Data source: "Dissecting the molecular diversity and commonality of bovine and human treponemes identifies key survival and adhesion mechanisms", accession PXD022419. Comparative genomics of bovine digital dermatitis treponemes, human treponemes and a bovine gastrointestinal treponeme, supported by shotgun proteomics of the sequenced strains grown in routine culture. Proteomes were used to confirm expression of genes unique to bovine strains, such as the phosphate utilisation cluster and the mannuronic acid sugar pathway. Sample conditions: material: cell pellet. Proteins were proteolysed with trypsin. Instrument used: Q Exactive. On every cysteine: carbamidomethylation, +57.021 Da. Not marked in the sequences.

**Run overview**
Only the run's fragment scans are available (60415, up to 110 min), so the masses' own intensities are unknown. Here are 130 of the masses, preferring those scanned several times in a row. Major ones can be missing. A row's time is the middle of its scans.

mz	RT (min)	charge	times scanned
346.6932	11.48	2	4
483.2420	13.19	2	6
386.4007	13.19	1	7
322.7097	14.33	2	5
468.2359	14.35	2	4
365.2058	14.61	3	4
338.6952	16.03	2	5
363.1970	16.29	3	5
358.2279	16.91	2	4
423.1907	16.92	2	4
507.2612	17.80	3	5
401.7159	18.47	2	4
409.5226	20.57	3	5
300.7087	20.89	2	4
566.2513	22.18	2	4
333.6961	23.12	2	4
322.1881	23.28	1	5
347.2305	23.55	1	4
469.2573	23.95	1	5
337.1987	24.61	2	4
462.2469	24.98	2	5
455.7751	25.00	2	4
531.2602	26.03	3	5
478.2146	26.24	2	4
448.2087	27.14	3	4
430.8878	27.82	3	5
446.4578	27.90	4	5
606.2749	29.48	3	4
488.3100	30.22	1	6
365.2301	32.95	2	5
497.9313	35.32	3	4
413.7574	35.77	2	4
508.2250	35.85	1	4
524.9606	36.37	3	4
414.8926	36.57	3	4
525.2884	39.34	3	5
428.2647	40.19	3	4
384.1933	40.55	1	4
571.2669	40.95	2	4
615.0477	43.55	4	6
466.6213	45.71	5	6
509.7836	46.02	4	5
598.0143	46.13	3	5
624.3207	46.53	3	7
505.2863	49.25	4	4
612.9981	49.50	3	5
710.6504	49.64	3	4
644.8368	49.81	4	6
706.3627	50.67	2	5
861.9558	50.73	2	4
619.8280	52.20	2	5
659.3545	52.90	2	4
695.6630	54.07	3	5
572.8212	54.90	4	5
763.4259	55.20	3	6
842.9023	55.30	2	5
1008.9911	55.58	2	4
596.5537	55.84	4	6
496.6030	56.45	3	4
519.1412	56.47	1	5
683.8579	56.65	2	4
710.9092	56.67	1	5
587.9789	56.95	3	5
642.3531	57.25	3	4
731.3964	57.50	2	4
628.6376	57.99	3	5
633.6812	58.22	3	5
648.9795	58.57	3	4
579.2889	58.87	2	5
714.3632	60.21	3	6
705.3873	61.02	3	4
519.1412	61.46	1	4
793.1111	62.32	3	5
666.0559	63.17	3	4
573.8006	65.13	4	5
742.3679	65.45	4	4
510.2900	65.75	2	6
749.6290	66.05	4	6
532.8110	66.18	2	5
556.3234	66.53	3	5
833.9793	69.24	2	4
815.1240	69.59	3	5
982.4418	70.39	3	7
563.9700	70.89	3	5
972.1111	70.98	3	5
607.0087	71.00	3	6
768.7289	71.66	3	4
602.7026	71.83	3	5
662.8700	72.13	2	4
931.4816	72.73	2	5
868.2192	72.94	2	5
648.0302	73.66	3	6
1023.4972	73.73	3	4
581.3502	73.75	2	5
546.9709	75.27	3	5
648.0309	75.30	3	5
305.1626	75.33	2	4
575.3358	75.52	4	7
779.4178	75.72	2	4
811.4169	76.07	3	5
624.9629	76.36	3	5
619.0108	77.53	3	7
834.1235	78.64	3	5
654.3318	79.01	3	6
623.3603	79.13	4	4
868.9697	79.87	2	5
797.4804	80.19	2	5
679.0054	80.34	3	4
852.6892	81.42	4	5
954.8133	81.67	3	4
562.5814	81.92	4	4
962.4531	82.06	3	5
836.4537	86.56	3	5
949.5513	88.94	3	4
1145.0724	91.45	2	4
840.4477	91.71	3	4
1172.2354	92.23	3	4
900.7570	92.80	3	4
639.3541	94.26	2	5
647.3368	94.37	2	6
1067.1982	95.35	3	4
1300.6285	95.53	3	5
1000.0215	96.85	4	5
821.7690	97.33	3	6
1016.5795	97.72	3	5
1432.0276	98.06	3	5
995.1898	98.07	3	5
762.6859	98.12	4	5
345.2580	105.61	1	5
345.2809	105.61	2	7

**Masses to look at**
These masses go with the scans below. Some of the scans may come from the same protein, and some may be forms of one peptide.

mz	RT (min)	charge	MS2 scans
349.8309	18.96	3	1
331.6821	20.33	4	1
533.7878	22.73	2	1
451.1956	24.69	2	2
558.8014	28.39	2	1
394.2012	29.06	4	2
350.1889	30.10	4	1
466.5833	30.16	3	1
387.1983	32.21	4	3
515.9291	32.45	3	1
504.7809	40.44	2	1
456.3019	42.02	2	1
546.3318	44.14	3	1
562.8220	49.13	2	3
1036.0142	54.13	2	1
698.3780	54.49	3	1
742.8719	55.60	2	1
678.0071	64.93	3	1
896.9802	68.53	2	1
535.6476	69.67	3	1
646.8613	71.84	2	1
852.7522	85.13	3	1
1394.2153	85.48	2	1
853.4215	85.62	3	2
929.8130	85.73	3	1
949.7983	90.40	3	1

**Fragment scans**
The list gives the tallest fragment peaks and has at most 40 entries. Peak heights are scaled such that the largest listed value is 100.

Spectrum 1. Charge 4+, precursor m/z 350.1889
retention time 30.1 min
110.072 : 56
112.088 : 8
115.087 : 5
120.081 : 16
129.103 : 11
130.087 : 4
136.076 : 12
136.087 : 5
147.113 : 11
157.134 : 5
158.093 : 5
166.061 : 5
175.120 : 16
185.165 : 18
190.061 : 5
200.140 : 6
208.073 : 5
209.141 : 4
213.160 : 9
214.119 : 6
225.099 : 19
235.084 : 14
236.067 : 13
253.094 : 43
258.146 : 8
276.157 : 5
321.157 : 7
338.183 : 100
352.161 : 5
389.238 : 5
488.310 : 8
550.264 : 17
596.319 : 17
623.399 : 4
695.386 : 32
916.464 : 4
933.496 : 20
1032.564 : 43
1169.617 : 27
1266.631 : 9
Fragment annotation: 338.183 y2; 110.072 imm(H); 1032.564 y8; 253.094 int(DH); 1169.617 y9; 933.496 y7; 225.099 int(DH-CO); 550.264 y4; 175.120 y1; 136.076 imm(Y); 1266.631 y10-H2O; 112.088 imm(R-NH3); 321.157 y2-NH3; 214.119 int(VN); 158.093 y1-NH3; 352.161 int(DHV); 916.464 y7-NH3
Putative peptide: LDHVNIRPDYR (prob. 99%)
Source protein: DUF541 domain-containing protein (FUT82_06390, A0AAE6ISZ7, Treponema phagedenis)

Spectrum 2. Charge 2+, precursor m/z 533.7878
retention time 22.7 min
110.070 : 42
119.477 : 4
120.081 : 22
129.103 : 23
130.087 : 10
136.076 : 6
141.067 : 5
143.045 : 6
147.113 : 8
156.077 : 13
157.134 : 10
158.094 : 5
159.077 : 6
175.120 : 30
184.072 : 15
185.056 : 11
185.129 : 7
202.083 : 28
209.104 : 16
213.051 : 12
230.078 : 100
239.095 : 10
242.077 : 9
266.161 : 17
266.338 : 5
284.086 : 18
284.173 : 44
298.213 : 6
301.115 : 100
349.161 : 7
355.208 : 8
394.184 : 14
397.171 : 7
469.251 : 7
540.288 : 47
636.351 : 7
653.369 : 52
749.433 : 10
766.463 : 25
Fragment annotation: 301.115 b3; 230.078 b2; 653.369 y6; 540.288 y5; 284.173 y2; 110.070 imm(H); 202.083 a2; 766.463 y7; 129.103 y1-H2O; 284.086 b3-NH3; 266.161 y2-H2O; 209.104 int(AH); 394.184 int(ANAH); 213.051 b2-NH3; 749.433 y7-NH3; 130.087 y1-NH3; 157.134 int(AL-CO); 147.113 y1; 355.208 y3; 397.171 b4-NH3; 469.251 y4; 636.351 y6-NH3; 185.129 int(AL); 298.213 int(ALL)
Putative peptide: NDALLANAHK (prob. 99%)
Source protein: DUF541 domain-containing protein (FUT82_06390, A0AAE6ISZ7, Treponema phagedenis)

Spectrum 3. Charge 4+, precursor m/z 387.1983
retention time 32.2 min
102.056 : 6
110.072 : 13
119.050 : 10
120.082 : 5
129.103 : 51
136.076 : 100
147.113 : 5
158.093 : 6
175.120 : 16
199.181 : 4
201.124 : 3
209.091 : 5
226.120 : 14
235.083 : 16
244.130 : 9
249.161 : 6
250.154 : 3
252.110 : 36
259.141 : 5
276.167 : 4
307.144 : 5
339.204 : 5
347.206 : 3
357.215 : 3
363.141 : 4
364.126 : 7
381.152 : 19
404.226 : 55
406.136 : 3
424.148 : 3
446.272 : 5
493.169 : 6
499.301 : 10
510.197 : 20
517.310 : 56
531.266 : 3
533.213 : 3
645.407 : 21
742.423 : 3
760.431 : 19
Fragment annotation: 136.076 imm(Y); 517.310 y5; 404.226 y4; 252.110 b2; 645.407 y6; 510.197 b4; 760.431 y7; 381.152 b3; 175.120 y1; 235.083 b2-NH3; 110.072 imm(H); 499.301 y5-H2O; 244.130 int(DK); 364.126 b3-NH3; 158.093 y1-NH3; 102.056 imm(E); 493.169 b4-NH3; 259.141 y2-NH3; 276.167 y2; 363.141 b3-H2O; 742.423 y7-H2O; 347.206 y3; 357.215 int(LDK); 250.154 y5-H2O++
Putative peptide: NHEEYLDKLGATR (prob. 99%)
Source protein: CoA transferase subunit A (FUT82_03415, A0AAE6M768, Treponema phagedenis)

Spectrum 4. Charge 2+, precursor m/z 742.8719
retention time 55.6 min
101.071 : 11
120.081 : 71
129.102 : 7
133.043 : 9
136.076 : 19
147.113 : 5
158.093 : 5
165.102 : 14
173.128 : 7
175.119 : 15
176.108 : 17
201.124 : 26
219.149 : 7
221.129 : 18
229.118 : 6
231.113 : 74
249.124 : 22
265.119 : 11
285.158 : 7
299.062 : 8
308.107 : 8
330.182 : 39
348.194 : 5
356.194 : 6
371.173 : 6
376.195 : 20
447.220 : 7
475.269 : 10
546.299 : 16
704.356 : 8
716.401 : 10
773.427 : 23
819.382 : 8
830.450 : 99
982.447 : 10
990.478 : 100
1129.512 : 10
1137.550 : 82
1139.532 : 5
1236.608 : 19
Fragment annotation: 990.478 y11; 830.450 y10; 1137.550 y12; 231.113 b2-H2O; 120.081 imm(F); 330.182 b3-H2O; 201.124 int(TV); 773.427 y9; 249.124 b2; 376.195 y4; 1236.608 y13; 221.129 a2; 546.299 y6; 175.119 y1; 716.401 y8; 475.269 y5; 133.043 imm(C(cam)); 308.107 int(FC); 173.128 int(TV-CO); 285.158 int(GGGL); 158.093 y1-NH3; 348.194 b3
Putative peptide: FTVFCGGGLAVGGSR (prob. 99%)
Source protein: Outer membrane protein (FUT82_16210, A0AAE6M8T3, Treponema phagedenis)
Likely interfering peptide: DIQFYDEVETAR (2+), giving 229.118 b2; 704.356 y6; 819.382 y7; 982.447 y8; 1129.512 y9

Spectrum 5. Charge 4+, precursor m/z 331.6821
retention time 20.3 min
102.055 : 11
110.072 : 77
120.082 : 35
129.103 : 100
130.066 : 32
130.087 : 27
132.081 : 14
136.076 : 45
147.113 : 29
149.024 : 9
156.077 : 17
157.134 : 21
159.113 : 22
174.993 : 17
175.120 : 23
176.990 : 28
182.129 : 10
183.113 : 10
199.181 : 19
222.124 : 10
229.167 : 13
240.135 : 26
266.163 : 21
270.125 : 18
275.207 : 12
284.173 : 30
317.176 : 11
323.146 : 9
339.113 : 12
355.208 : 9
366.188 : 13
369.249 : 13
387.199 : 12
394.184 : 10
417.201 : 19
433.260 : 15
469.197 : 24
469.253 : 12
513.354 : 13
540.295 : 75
Relative to scan 2, this peptide measures about 257.14 Da heavier. Recurring here: scan 2's y1, y2, y3, y4 and y5.
Fragment annotation: 129.103 y1-H2O; 110.072 imm(H); 540.295 y5; 284.173 y2; 147.113 y1; 130.087 y1-NH3; 240.135 b2-H2O; 469.197 b4-H2O; 266.163 y2-H2O; 369.249 int(ALLA); 469.253 y4; 102.055 a1; 394.184 int(ANAH); 355.208 y3; 323.146 int(NAH)
Putative peptide: EKNDALLANAHK (prob. 90%)
Source protein: DUF541 domain-containing protein (FUT82_06390, A0AAE6ISZ7, Treponema phagedenis)

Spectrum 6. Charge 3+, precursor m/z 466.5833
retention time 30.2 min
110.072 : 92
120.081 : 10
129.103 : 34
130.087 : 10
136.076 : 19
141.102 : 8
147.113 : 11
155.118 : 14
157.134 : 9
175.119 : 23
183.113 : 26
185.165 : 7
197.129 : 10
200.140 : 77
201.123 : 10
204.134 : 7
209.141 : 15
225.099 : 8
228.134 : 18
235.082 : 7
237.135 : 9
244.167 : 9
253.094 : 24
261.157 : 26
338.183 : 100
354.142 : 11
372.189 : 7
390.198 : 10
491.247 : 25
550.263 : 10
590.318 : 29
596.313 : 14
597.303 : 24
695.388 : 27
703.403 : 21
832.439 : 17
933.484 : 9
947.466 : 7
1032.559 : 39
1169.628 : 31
Same neutral mass as scan 1, in a different charge state and at about the same time. Recurring here: that scan's y1, y2, y4, y7, y8 and y9.
Fragment annotation: 338.183 y2; 110.072 imm(H); 1032.559 y8; 1169.628 y9; 175.119 y1; 136.076 imm(Y); 550.263 y4; 201.123 a2; 933.484 y7
Putative peptide: LDHVNIRPDYR (prob. 99%)
Source protein: DUF541 domain-containing protein (FUT82_06390, A0AAE6ISZ7, Treponema phagedenis)
Likely interfering peptide: NLIVTEGGK (2+), giving 147.113 y1; 204.134 y2; 228.134 b2; 261.157 y3; 390.198 y4; 491.247 y5; 590.318 y6; 703.403 y7

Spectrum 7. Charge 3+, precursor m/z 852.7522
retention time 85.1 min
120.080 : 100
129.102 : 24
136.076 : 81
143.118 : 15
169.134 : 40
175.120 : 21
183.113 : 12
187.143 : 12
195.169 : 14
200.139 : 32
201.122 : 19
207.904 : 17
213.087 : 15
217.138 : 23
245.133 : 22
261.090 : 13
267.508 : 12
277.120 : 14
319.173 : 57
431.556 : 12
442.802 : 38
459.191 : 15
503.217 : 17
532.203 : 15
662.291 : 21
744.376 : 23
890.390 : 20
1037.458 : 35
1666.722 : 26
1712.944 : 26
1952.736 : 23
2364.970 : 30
Fragment annotation: 120.080 imm(F); 136.076 imm(Y); 319.173 y3; 1037.458 y9; 217.138 a2; 245.133 b2; 175.120 y1; 662.291 y6; 890.390 y8; 201.122 int(IS); 503.217 b4; 213.087 int(PD); 277.120 int(FE); 261.090 int(ME); 183.113 int(IS-H2O)
Putative peptide: IMEELPDYTISILFEVNNDGSR isolated at M+1 (prob. 90%)
Source protein: tRNA threonylcarbamoyladenosine biosynthesis protein TsaE (tsaE, A0A0B7GSJ9, Treponema phagedenis)

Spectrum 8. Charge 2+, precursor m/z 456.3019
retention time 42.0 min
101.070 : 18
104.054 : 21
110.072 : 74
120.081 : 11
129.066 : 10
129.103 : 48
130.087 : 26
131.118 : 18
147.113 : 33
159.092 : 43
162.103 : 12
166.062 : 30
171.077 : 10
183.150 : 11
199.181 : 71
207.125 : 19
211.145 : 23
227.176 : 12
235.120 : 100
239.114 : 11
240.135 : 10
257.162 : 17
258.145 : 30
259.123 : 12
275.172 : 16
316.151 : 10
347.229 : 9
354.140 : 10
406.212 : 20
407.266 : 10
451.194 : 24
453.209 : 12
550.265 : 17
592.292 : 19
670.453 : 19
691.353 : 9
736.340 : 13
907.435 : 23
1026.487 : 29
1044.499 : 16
Fragment annotation: 129.103 y1-H2O; 147.113 y1; 130.087 y1-NH3; 670.453 y6; 101.070 imm(Q); 347.229 y3
Putative peptide: IQPLITVK (prob. 90%)
Source protein: Flagellar secretion chaperone FliS (fliS, A0A0B7GW61, Treponema phagedenis)
Likely interfering peptide: ILPHTDVWMQK (3+), giving 227.176 b2; 275.172 y2; 406.212 y3; 592.292 y4; 907.435 y7; 1044.499 y8

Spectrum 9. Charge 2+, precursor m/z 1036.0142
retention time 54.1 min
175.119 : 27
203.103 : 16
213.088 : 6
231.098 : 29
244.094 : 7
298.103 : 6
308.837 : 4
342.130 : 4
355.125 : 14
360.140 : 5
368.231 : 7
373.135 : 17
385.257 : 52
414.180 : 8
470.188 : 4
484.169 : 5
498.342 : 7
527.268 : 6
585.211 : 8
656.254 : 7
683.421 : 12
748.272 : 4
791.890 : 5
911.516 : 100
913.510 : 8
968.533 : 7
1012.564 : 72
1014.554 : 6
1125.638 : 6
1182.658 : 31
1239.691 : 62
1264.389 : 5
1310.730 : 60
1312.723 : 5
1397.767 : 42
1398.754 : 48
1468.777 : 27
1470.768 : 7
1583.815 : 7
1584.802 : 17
Fragment annotation: 911.516 y8; 1012.564 y9; 1239.691 y12; 1310.730 y13; 385.257 y3; 1397.767 y14; 1182.658 y11; 231.098 b2; 175.119 y1; 373.135 int(EGAD); 203.103 a2; 683.421 y6; 585.211 b6-H2O; 414.180 int(PMGQ); 368.231 y3-NH3; 656.254 b7-H2O; 244.094 int(GAD); 498.342 y4; 1583.815 y16; 213.088 b2-H2O; 527.268 int(PMGQI); 1125.638 y10; 360.140 b3; 470.188 b5-H2O; 342.130 b3-H2O
Putative peptide: TEEGADASAGGITPMGQIPIR (prob. 99%)
Source protein: DUF541 domain-containing protein (FUT82_06390, A0AAE6ISZ7, Treponema phagedenis)

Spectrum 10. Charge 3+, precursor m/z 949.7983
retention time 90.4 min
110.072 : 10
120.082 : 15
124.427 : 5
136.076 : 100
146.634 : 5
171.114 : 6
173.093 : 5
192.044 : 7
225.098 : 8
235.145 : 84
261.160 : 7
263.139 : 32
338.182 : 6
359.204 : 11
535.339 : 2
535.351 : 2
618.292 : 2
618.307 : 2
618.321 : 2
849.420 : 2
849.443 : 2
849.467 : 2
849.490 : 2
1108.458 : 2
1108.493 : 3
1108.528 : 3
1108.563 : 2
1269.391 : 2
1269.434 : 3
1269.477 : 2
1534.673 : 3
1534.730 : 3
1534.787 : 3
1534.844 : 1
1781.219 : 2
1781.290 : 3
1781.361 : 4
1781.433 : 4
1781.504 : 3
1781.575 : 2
Fragment annotation: no assignments
Putative peptide: unknown

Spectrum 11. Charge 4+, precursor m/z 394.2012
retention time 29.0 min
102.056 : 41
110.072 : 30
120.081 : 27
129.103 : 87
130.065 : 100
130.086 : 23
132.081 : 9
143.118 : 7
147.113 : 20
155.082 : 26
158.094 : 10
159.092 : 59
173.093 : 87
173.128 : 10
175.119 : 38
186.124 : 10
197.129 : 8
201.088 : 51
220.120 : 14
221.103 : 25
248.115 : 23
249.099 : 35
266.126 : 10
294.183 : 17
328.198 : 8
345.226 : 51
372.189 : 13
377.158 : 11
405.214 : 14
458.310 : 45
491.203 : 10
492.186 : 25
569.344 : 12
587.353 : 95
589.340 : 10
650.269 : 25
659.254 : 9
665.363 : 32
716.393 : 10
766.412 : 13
Fragment annotation: no assignments
Putative peptide: none found

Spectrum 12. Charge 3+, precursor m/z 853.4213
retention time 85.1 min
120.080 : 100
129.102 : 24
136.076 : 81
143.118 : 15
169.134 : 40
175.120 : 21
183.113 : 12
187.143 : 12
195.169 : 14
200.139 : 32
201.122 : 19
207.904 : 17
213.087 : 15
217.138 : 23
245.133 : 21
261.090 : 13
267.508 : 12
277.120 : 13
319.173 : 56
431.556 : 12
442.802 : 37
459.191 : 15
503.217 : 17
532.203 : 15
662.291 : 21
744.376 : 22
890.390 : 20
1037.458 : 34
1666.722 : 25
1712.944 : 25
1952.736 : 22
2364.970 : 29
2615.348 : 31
Fragment annotation: 120.080 imm(F); 136.076 imm(Y); 319.173 y3; 1037.458 y9; 217.138 a2; 245.133 b2; 175.120 y1; 662.291 y6; 890.390 y8; 201.122 int(IS); 503.217 b4; 213.087 int(PD); 277.120 int(FE); 261.090 int(ME); 183.113 int(IS-H2O)
Putative peptide: IMEELPDYTISILFEVNNDGSR isolated at M+3 (prob. 90%)
Source protein: tRNA threonylcarbamoyladenosine biosynthesis protein TsaE (tsaE, A0A0B7GSJ9, Treponema phagedenis)

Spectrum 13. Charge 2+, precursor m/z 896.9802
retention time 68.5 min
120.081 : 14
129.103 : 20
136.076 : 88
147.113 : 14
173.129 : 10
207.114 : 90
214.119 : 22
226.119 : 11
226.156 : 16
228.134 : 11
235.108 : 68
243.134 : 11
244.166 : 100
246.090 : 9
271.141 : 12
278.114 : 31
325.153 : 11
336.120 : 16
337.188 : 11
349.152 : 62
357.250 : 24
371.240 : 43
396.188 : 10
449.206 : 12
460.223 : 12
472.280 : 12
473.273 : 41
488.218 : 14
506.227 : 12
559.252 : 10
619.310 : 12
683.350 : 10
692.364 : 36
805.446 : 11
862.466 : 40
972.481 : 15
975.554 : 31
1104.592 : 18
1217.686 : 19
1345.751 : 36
Fragment annotation: 244.166 y2; 207.114 a2; 136.076 imm(Y); 235.108 b2; 349.152 b3; 862.466 y8; 1345.751 y13; 692.364 y6; 975.554 y9; 278.114 int(YN); 357.250 y3; 214.119 int(NV); 129.103 y1-H2O; 1217.686 y11; 1104.592 y10; 336.120 int(GYD); 226.156 y2-H2O; 147.113 y1; 488.218 b5-NH3; 449.206 int(LGYD); 271.141 int(NVG); 472.280 y4; 243.134 int(LE); 805.446 y7; 228.134 int(VGA); 559.252 b6-NH3
Putative peptide: AYNVGALELGLGYDLPK (prob. 99%)
Source protein: Outer membrane protein (FUT82_16210, A0AAE6M8T3, Treponema phagedenis)

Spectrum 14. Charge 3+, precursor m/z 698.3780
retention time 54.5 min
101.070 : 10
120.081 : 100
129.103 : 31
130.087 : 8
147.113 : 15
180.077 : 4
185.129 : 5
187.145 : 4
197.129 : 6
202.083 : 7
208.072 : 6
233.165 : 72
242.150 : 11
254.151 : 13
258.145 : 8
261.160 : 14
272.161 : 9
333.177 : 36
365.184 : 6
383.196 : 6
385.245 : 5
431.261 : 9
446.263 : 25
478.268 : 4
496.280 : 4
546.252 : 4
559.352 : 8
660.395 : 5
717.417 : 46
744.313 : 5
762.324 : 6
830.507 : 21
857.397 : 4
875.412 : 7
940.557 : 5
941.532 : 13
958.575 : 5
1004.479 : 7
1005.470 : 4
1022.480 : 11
Fragment annotation: 120.081 imm(F); 233.165 a2; 717.417 y7; 333.177 y3; 129.103 y1-H2O; 446.263 y4; 830.507 y8; 147.113 y1; 261.160 b2; 941.532 y9-NH3; 254.151 int(LGT-H2O); 242.150 int(IQ); 1022.480 b9; 101.070 imm(Q); 272.161 int(LGT); 130.087 y1-NH3; 258.145 y2-H2O; 559.352 y5; 1004.479 b9-H2O; 202.083 int(SN); 660.395 y6; 385.245 int(LGTL); 940.557 y9-H2O
Putative peptide: FISNSKEDTIQLGTLIGEK (prob. 99%)
Source protein: tRNA threonylcarbamoyladenosine biosynthesis protein TsaE (tsaE, A0A0B7GSJ9, Treponema phagedenis)

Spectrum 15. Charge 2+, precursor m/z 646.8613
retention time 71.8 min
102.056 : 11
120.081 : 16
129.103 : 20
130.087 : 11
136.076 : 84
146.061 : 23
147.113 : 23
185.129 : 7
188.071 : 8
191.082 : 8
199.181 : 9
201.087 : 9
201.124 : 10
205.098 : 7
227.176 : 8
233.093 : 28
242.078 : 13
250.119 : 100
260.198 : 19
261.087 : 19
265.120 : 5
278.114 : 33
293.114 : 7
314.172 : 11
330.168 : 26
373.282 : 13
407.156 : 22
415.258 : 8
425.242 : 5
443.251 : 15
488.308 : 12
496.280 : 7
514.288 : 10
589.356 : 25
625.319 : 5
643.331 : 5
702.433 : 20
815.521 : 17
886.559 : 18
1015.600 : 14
Fragment annotation: 250.119 a2; 136.076 imm(Y); 278.114 b2; 330.168 int(LTD); 589.356 y5; 147.113 y1; 407.156 b3; 129.103 y1-H2O; 702.433 y6; 261.087 b2-NH3; 260.198 y2; 886.559 y8; 815.521 y7; 443.251 int(LLTD); 1015.600 y9; 373.282 y3; 488.308 y4; 102.056 imm(E); 314.172 int(EAL); 130.087 y1-NH3; 199.181 int(LL-CO); 201.087 int(EA); 227.176 int(LL); 185.129 int(AL); 293.114 int(YE); 265.120 int(YE-CO)
Putative peptide: NYEALLTDILK (prob. 99%)
Source protein: DUF541 domain-containing protein (FUT82_06390, A0AAE6ISZ7, Treponema phagedenis)

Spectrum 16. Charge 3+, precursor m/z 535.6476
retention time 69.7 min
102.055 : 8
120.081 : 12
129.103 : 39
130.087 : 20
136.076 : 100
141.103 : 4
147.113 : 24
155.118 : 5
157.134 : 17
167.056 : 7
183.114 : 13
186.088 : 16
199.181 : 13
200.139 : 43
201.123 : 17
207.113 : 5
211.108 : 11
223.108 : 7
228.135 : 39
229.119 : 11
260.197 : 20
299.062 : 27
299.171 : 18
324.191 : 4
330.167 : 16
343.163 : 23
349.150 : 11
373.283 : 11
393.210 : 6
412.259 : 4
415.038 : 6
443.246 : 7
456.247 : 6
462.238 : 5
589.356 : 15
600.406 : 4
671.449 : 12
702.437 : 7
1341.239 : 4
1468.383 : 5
Against scan 15, this peptide measures about 312.21 Da heavier. The peaks in common include that scan's y1, y2, y3, y5 and y6.
Fragment annotation: 136.076 imm(Y); 129.103 y1-H2O; 147.113 y1; 130.087 y1-NH3; 260.197 y2; 157.134 a2; 330.167 int(LTD); 589.356 y5; 373.283 y3; 102.055 imm(E); 443.246 b8-H2O++; 702.437 y6
Putative peptide: ALKNYEALLTDILK (prob. 90%)
Source protein: DUF541 domain-containing protein (FUT82_06390, A0AAE6ISZ7, Treponema phagedenis)
Likely interfering peptide: NLDINLSYANIIIK (3+), giving 228.135 b2; 343.163 b3; 456.247 b4; 600.406 y5; 671.449 y6

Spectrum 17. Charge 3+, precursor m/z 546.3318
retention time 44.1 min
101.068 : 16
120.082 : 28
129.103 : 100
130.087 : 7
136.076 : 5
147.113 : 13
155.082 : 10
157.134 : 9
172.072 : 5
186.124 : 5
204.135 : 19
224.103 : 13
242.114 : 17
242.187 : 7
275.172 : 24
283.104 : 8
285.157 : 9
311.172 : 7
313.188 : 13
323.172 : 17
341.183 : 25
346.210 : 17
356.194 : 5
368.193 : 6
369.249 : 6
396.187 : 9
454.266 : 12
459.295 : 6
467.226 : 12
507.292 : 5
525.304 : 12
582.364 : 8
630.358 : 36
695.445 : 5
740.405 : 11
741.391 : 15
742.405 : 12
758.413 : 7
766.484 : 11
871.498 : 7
Fragment annotation: 129.103 y1-H2O; 630.358 y7; 341.183 int(PGSV); 275.172 y3; 204.135 y2; 242.114 int(PGS); 346.210 y4; 741.391 y8-NH3; 313.188 int(ALQ); 224.103 int(PGS-H2O); 147.113 y1; 454.266 int(PGSVI); 525.304 int(PGSVIA); 766.484 b8; 285.157 int(GNL); 582.364 b6; 758.413 y8; 242.187 b2; 130.087 y1-NH3; 871.498 y9; 459.295 y5; 695.445 b7; 186.124 y2-H2O; 356.194 int(GNLA)
Putative peptide: LKPGSVIALQGNLAAGK (prob. 99%)
Source protein: tRNA threonylcarbamoyladenosine biosynthesis protein TsaE (tsaE, A0A0B7GSJ9, Treponema phagedenis)

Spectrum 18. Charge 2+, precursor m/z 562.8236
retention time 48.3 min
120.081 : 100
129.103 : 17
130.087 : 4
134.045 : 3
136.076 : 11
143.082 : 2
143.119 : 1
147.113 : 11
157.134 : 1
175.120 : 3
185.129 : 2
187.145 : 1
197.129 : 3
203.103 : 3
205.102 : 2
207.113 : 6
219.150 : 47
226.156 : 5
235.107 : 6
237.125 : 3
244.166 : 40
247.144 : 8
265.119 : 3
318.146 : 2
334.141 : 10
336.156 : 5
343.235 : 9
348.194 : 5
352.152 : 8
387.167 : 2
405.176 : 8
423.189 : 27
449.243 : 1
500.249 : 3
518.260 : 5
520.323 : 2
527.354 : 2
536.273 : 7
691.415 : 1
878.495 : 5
Fragment annotation: 120.081 imm(F); 219.150 a2; 244.166 y2; 423.189 int(STYA); 129.103 y1-H2O; 136.076 imm(Y); 147.113 y1; 334.141 int(STY-H2O); 343.235 y3; 352.152 int(STY); 247.144 b2; 207.113 int(FS-CO); 235.107 int(FS); 226.156 y2-H2O; 348.194 int(YAI); 878.495 y8; 336.156 int(FST); 130.087 y1-NH3; 265.119 int(TY); 237.125 int(TY-CO); 197.129 int(VP); 185.129 int(AI); 318.146 int(FST-H2O); 527.354 y5; 157.134 int(AI-CO); 449.243 int(TYAI)
Putative peptide: VFSTYAIVPK (prob. 99%)
Source protein: DUF541 domain-containing protein (FUT82_06390, A0AAE6ISZ7, Treponema phagedenis)

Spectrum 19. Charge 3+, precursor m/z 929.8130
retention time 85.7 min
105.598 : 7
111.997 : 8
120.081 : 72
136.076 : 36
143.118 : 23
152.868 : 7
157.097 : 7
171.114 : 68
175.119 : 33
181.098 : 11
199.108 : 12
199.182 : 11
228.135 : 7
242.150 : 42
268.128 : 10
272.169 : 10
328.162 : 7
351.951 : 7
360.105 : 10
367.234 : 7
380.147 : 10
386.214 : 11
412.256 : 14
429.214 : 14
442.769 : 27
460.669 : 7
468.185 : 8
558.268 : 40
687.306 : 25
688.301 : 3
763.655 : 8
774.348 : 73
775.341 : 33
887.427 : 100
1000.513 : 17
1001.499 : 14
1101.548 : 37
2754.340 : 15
Fragment annotation: 887.427 y7; 774.348 y6; 120.081 imm(F); 171.114 b2; 242.150 b3; 558.268 y4; 1101.548 y9; 136.076 imm(Y); 175.119 y1; 687.306 y5; 143.118 a2; 1000.513 y8; 412.256 b5; 199.108 int(PT); 181.098 int(PT-H2O); 380.147 int(SEY); 360.105 int(DED); 228.135 int(GLG)
Putative peptide: GLALGLGIDEDVTSPTFTLISEYYGR (prob. 90%)
Source protein: tRNA threonylcarbamoyladenosine biosynthesis protein TsaE (tsaE, A0A0B7GSJ9, Treponema phagedenis)

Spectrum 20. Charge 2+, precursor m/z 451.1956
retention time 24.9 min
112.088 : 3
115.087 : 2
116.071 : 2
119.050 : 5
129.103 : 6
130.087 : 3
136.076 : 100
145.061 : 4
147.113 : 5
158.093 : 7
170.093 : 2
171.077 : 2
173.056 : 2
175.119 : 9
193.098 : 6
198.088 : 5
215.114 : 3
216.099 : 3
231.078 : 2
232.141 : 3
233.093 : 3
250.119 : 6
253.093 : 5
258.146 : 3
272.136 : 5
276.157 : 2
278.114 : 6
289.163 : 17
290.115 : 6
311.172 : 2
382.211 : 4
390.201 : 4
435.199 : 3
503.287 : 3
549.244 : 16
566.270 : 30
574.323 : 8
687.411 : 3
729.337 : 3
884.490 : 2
Fragment annotation: 136.076 imm(Y); 566.270 y5; 289.163 y3; 549.244 y5-NH3; 175.119 y1; 158.093 y1-NH3; 278.114 int(YN); 250.119 int(YN-CO); 272.136 y3-NH3; 145.061 a2; 435.199 y4-NH3; 729.337 y6; 112.088 imm(R-NH3); 232.141 y2; 215.114 y2-NH3; 173.056 b2
Putative peptide: DGYNYGGR (prob. 99%)
Source protein: Outer membrane protein (FUT82_16210, A0AAE6M8T3, Treponema phagedenis)
Likely interfering peptide: QSIALNEK (2+), giving 147.113 y1; 216.099 b2; 276.157 y2; 390.201 y3; 503.287 y4; 574.323 y5; 687.411 y6

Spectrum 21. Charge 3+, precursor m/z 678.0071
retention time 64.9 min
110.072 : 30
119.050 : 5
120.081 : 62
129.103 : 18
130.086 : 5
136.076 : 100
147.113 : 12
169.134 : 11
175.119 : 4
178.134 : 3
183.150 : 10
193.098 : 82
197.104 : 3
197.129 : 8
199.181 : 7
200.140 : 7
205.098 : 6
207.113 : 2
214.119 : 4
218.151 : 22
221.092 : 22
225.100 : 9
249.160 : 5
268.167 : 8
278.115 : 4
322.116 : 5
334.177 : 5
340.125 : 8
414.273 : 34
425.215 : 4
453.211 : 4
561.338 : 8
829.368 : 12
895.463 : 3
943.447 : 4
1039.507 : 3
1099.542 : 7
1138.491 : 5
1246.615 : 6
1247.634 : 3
Fragment annotation: 136.076 imm(Y); 193.098 a2; 120.081 imm(F); 414.273 y4; 110.072 imm(H); 218.151 y2; 221.092 b2; 129.103 y1-H2O; 147.113 y1; 169.134 int(PV-CO); 225.100 int(SH); 197.129 int(PV); 340.125 int(DSH); 561.338 y5; 268.167 int(PVA); 200.140 y2-H2O; 1099.542 y10; 1246.615 y11; 205.098 int(FG); 130.086 y1-NH3; 322.116 int(DSH-H2O); 334.177 b3; 278.115 int(YN); 453.211 int(IDSH); 943.447 b17++; 895.463 y8; 197.104 int(SH-CO)
Putative peptide: GYIIDSHFGFGYNFPVAK (prob. 99%)
Source protein: Outer membrane protein (FUT82_16210, A0AAE6M8T3, Treponema phagedenis)

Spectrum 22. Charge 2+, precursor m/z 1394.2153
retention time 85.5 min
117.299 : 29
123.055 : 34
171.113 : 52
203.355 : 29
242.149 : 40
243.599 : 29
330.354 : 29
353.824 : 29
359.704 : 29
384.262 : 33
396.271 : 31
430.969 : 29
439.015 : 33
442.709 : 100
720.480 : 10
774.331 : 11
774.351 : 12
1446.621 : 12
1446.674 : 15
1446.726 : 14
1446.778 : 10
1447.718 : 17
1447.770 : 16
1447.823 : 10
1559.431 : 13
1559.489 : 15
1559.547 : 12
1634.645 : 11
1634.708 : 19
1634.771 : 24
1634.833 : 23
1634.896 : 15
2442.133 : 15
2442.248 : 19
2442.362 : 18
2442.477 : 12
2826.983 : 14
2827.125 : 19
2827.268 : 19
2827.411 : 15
The same neutral mass as scan 19, in a different charge state and at about the same time. Recurring here: scan 19's b2, b3 and y6.
Fragment annotation: 171.113 b2; 242.149 b3; 1634.833 y14; 1447.718 y12 iso1; 1446.726 y12; 774.351 y6
Putative peptide: GLALGLGIDEDVTSPTFTLISEYYGR (prob. 60%)
Source protein: tRNA threonylcarbamoyladenosine biosynthesis protein TsaE (tsaE, A0A0B7GSJ9, Treponema phagedenis), if the peptide is right

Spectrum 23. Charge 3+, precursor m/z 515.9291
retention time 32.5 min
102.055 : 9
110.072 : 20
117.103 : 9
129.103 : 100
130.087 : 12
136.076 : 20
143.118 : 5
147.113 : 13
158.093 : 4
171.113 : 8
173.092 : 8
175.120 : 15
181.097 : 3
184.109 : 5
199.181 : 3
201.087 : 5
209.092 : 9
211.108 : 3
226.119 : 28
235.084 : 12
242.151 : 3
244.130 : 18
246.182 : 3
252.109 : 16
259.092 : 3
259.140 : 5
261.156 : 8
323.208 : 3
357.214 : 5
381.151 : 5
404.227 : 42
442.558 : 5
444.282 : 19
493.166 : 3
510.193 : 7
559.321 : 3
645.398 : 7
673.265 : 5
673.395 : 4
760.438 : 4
The same neutral mass as scan 3, in a different charge state and at about the same time. Shared peaks include that scan's b2, b3, b4, y1, y4, y6 and y7.
Fragment annotation: 404.227 y4; 110.072 imm(H); 136.076 imm(Y); 252.109 b2; 175.120 y1; 235.084 b2-NH3; 102.055 imm(E); 645.398 y6; 510.193 b4; 381.151 b3; 259.140 y2-NH3; 357.214 int(LDK); 673.265 b5; 158.093 y1-NH3; 760.438 y7; 323.208 y6++; 493.166 b4-NH3; 242.151 int(LGA)
Putative peptide: NHEEYLDKLGATR (prob. 99%)
Source protein: CoA transferase subunit A (FUT82_03415, A0AAE6M768, Treponema phagedenis)

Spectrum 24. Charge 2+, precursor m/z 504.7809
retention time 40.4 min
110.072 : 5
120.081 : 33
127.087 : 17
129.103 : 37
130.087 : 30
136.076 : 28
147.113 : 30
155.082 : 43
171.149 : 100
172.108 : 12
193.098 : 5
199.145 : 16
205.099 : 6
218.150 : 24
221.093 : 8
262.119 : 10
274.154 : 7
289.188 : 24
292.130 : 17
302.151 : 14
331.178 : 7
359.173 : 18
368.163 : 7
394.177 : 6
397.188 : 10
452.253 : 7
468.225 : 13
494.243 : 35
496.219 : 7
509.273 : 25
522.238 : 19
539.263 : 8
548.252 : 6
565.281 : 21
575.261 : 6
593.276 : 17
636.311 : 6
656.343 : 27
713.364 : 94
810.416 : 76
Fragment annotation: 171.149 a2; 713.364 y7; 810.416 y8; 155.082 int(PG); 129.103 y1-H2O; 120.081 imm(F); 147.113 y1; 130.087 y1-NH3; 136.076 imm(Y); 656.343 y6; 509.273 y5; 218.150 y2; 289.188 y3; 522.238 int(PGFGY); 359.173 int(PGFG); 127.087 int(PG-CO); 292.130 int(GYA); 593.276 int(PGFGYA); 199.145 b2; 302.151 int(PGF); 262.119 int(GFG); 221.093 int(GY); 452.253 y4; 368.163 int(FGY); 205.099 int(GF); 193.098 int(GY-CO)
Putative peptide: VVPGFGYAAK (prob. 99%)
Source protein: CoA transferase subunit A (FUT82_03415, A0AAE6M768, Treponema phagedenis)

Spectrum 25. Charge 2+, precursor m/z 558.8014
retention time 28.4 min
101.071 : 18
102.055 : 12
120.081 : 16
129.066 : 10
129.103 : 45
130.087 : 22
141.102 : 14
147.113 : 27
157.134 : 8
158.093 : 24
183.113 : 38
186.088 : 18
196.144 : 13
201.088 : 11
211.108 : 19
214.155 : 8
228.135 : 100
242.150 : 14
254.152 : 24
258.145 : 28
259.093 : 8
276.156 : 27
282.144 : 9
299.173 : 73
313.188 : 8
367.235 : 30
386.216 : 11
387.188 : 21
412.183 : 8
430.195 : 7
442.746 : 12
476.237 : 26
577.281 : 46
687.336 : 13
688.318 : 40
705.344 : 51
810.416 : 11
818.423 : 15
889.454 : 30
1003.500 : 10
Fragment annotation: 228.135 b2; 299.173 b3; 705.344 y6; 577.281 y5; 129.103 y1-H2O; 688.318 y6-NH3; 258.145 y2-H2O; 276.156 y2; 147.113 y1; 476.237 y4; 158.093 int(NA-CO); 130.087 y1-NH3; 387.188 y3-H2O; 211.108 b2-NH3; 186.088 int(NA); 101.071 imm(Q); 818.423 y7; 242.150 int(IQ); 687.336 y6-H2O; 102.055 imm(E); 201.088 int(AE); 1003.500 y9; 282.144 b3-NH3; 259.093 int(EE); 313.188 int(AIQ); 214.155 int(IQ-CO); 430.195 int(QTAE)
Putative peptide: INAIQTAEEK (prob. 99%)
Source protein: DUF541 domain-containing protein (FUT82_06390, A0AAE6ISZ7, Treponema phagedenis)

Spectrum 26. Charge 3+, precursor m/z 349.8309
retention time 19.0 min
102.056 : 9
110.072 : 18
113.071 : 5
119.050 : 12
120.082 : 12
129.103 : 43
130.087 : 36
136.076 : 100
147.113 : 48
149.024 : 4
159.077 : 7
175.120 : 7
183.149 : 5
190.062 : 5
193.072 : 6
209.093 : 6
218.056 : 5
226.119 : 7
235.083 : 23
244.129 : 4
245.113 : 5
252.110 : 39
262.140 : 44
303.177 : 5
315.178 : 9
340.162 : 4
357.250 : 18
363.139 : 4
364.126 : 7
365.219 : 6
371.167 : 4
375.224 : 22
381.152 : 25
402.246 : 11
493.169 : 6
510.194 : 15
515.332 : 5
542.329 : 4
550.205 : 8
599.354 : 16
Relative to scan 3, this peptide measures about 498.29 Da lighter. Recurring here: scan 3's b2, b3 and b4. Shifted by that mass: scan 3's y6 to 147.113 (y1 here), y7 to 262.140 (y2 here).
Fragment annotation: 136.076 imm(Y); 147.113 y1; 262.140 y2; 129.103 y1-H2O; 252.110 b2; 130.087 y1-NH3; 381.152 b3; 235.083 b2-NH3; 375.224 y3; 110.072 imm(H); 510.194 b4; 102.056 imm(E); 364.126 b3-NH3; 493.169 b4-NH3; 245.113 y2-NH3; 244.129 y2-H2O; 363.139 b3-H2O
Putative peptide: NHEEYLDK (prob. 99%)
Source protein: CoA transferase subunit A (FUT82_03415, A0AAE6M768, Treponema phagedenis)

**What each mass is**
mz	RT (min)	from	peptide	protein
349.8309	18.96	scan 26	NHEEYLDK	CoA transferase subunit A (A0AAE6M768)
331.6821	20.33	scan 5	EKNDALLANAHK	DUF541 domain-containing protein (A0AAE6ISZ7)
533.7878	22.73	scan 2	NDALLANAHK	DUF541 domain-containing protein (A0AAE6ISZ7)
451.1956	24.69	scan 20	DGYNYGGR	Outer membrane protein (A0AAE6M8T3)
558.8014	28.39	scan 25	INAIQTAEEK	DUF541 domain-containing protein (A0AAE6ISZ7)
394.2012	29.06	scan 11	no label	-
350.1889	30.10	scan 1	LDHVNIRPDYR	DUF541 domain-containing protein (A0AAE6ISZ7)
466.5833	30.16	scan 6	LDHVNIRPDYR	DUF541 domain-containing protein (A0AAE6ISZ7)
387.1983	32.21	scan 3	NHEEYLDKLGATR	CoA transferase subunit A (A0AAE6M768)
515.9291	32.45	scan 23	NHEEYLDKLGATR	CoA transferase subunit A (A0AAE6M768)
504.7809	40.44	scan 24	VVPGFGYAAK	CoA transferase subunit A (A0AAE6M768)
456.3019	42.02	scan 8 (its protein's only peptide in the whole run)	IQPLITVK	fliS (rests on one peptide)
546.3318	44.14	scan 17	LKPGSVIALQGNLAAGK	tsaE
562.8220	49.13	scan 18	VFSTYAIVPK	DUF541 domain-containing protein (A0AAE6ISZ7)
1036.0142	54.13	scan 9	TEEGADASAGGITPMGQIPIR	DUF541 domain-containing protein (A0AAE6ISZ7)
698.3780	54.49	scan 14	FISNSKEDTIQLGTLIGEK	tsaE
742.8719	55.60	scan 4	FTVFCGGGLAVGGSR	Outer membrane protein (A0AAE6M8T3)
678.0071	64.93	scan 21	GYIIDSHFGFGYNFPVAK	Outer membrane protein (A0AAE6M8T3)
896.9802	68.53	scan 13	AYNVGALELGLGYDLPK	Outer membrane protein (A0AAE6M8T3)
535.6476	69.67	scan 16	ALKNYEALLTDILK	DUF541 domain-containing protein (A0AAE6ISZ7)
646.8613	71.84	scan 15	NYEALLTDILK	DUF541 domain-containing protein (A0AAE6ISZ7)
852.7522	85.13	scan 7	IMEELPDYTISILFEVNNDGSR isolated at M+1	tsaE
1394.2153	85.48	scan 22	GLALGLGIDEDVTSPTFTLISEYYGR (uncertain)	tsaE, if the peptide is right
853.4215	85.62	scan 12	IMEELPDYTISILFEVNNDGSR isolated at M+3	tsaE
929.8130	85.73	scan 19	GLALGLGIDEDVTSPTFTLISEYYGR	tsaE
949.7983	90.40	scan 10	no label	-

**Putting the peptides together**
- Scans 1, 2, 5, 6, 9, 15, 16, 18 and 25: 8 peptides of DUF541 domain-containing protein (FUT82_06390, A0AAE6ISZ7, Treponema phagedenis). These scans cover residues 79-100, 104-114, 138-151, 176-185 and 233-253 of its 263 residues.
- Scans 3, 23, 24 and 26: 3 peptides of CoA transferase subunit A (FUT82_03415, A0AAE6M768, Treponema phagedenis). These scans cover residues 288-300 and 306-315 of its 321 residues.
- Scans 4, 13, 20 and 21: 4 peptides of Outer membrane protein (FUT82_16210, A0AAE6M8T3, Treponema phagedenis). These scans cover residues 45-52, 58-74, 95-112 and 114-128 of its 198 residues.
- Scans 7, 12, 14, 17 and 19: 4 peptides of tRNA threonylcarbamoyladenosine biosynthesis protein TsaE (tsaE, A0A0B7GSJ9, Treponema phagedenis). These scans cover residues 3-38, 44-69 and 109-130 of its 151 residues. Scan 22 may belong here too.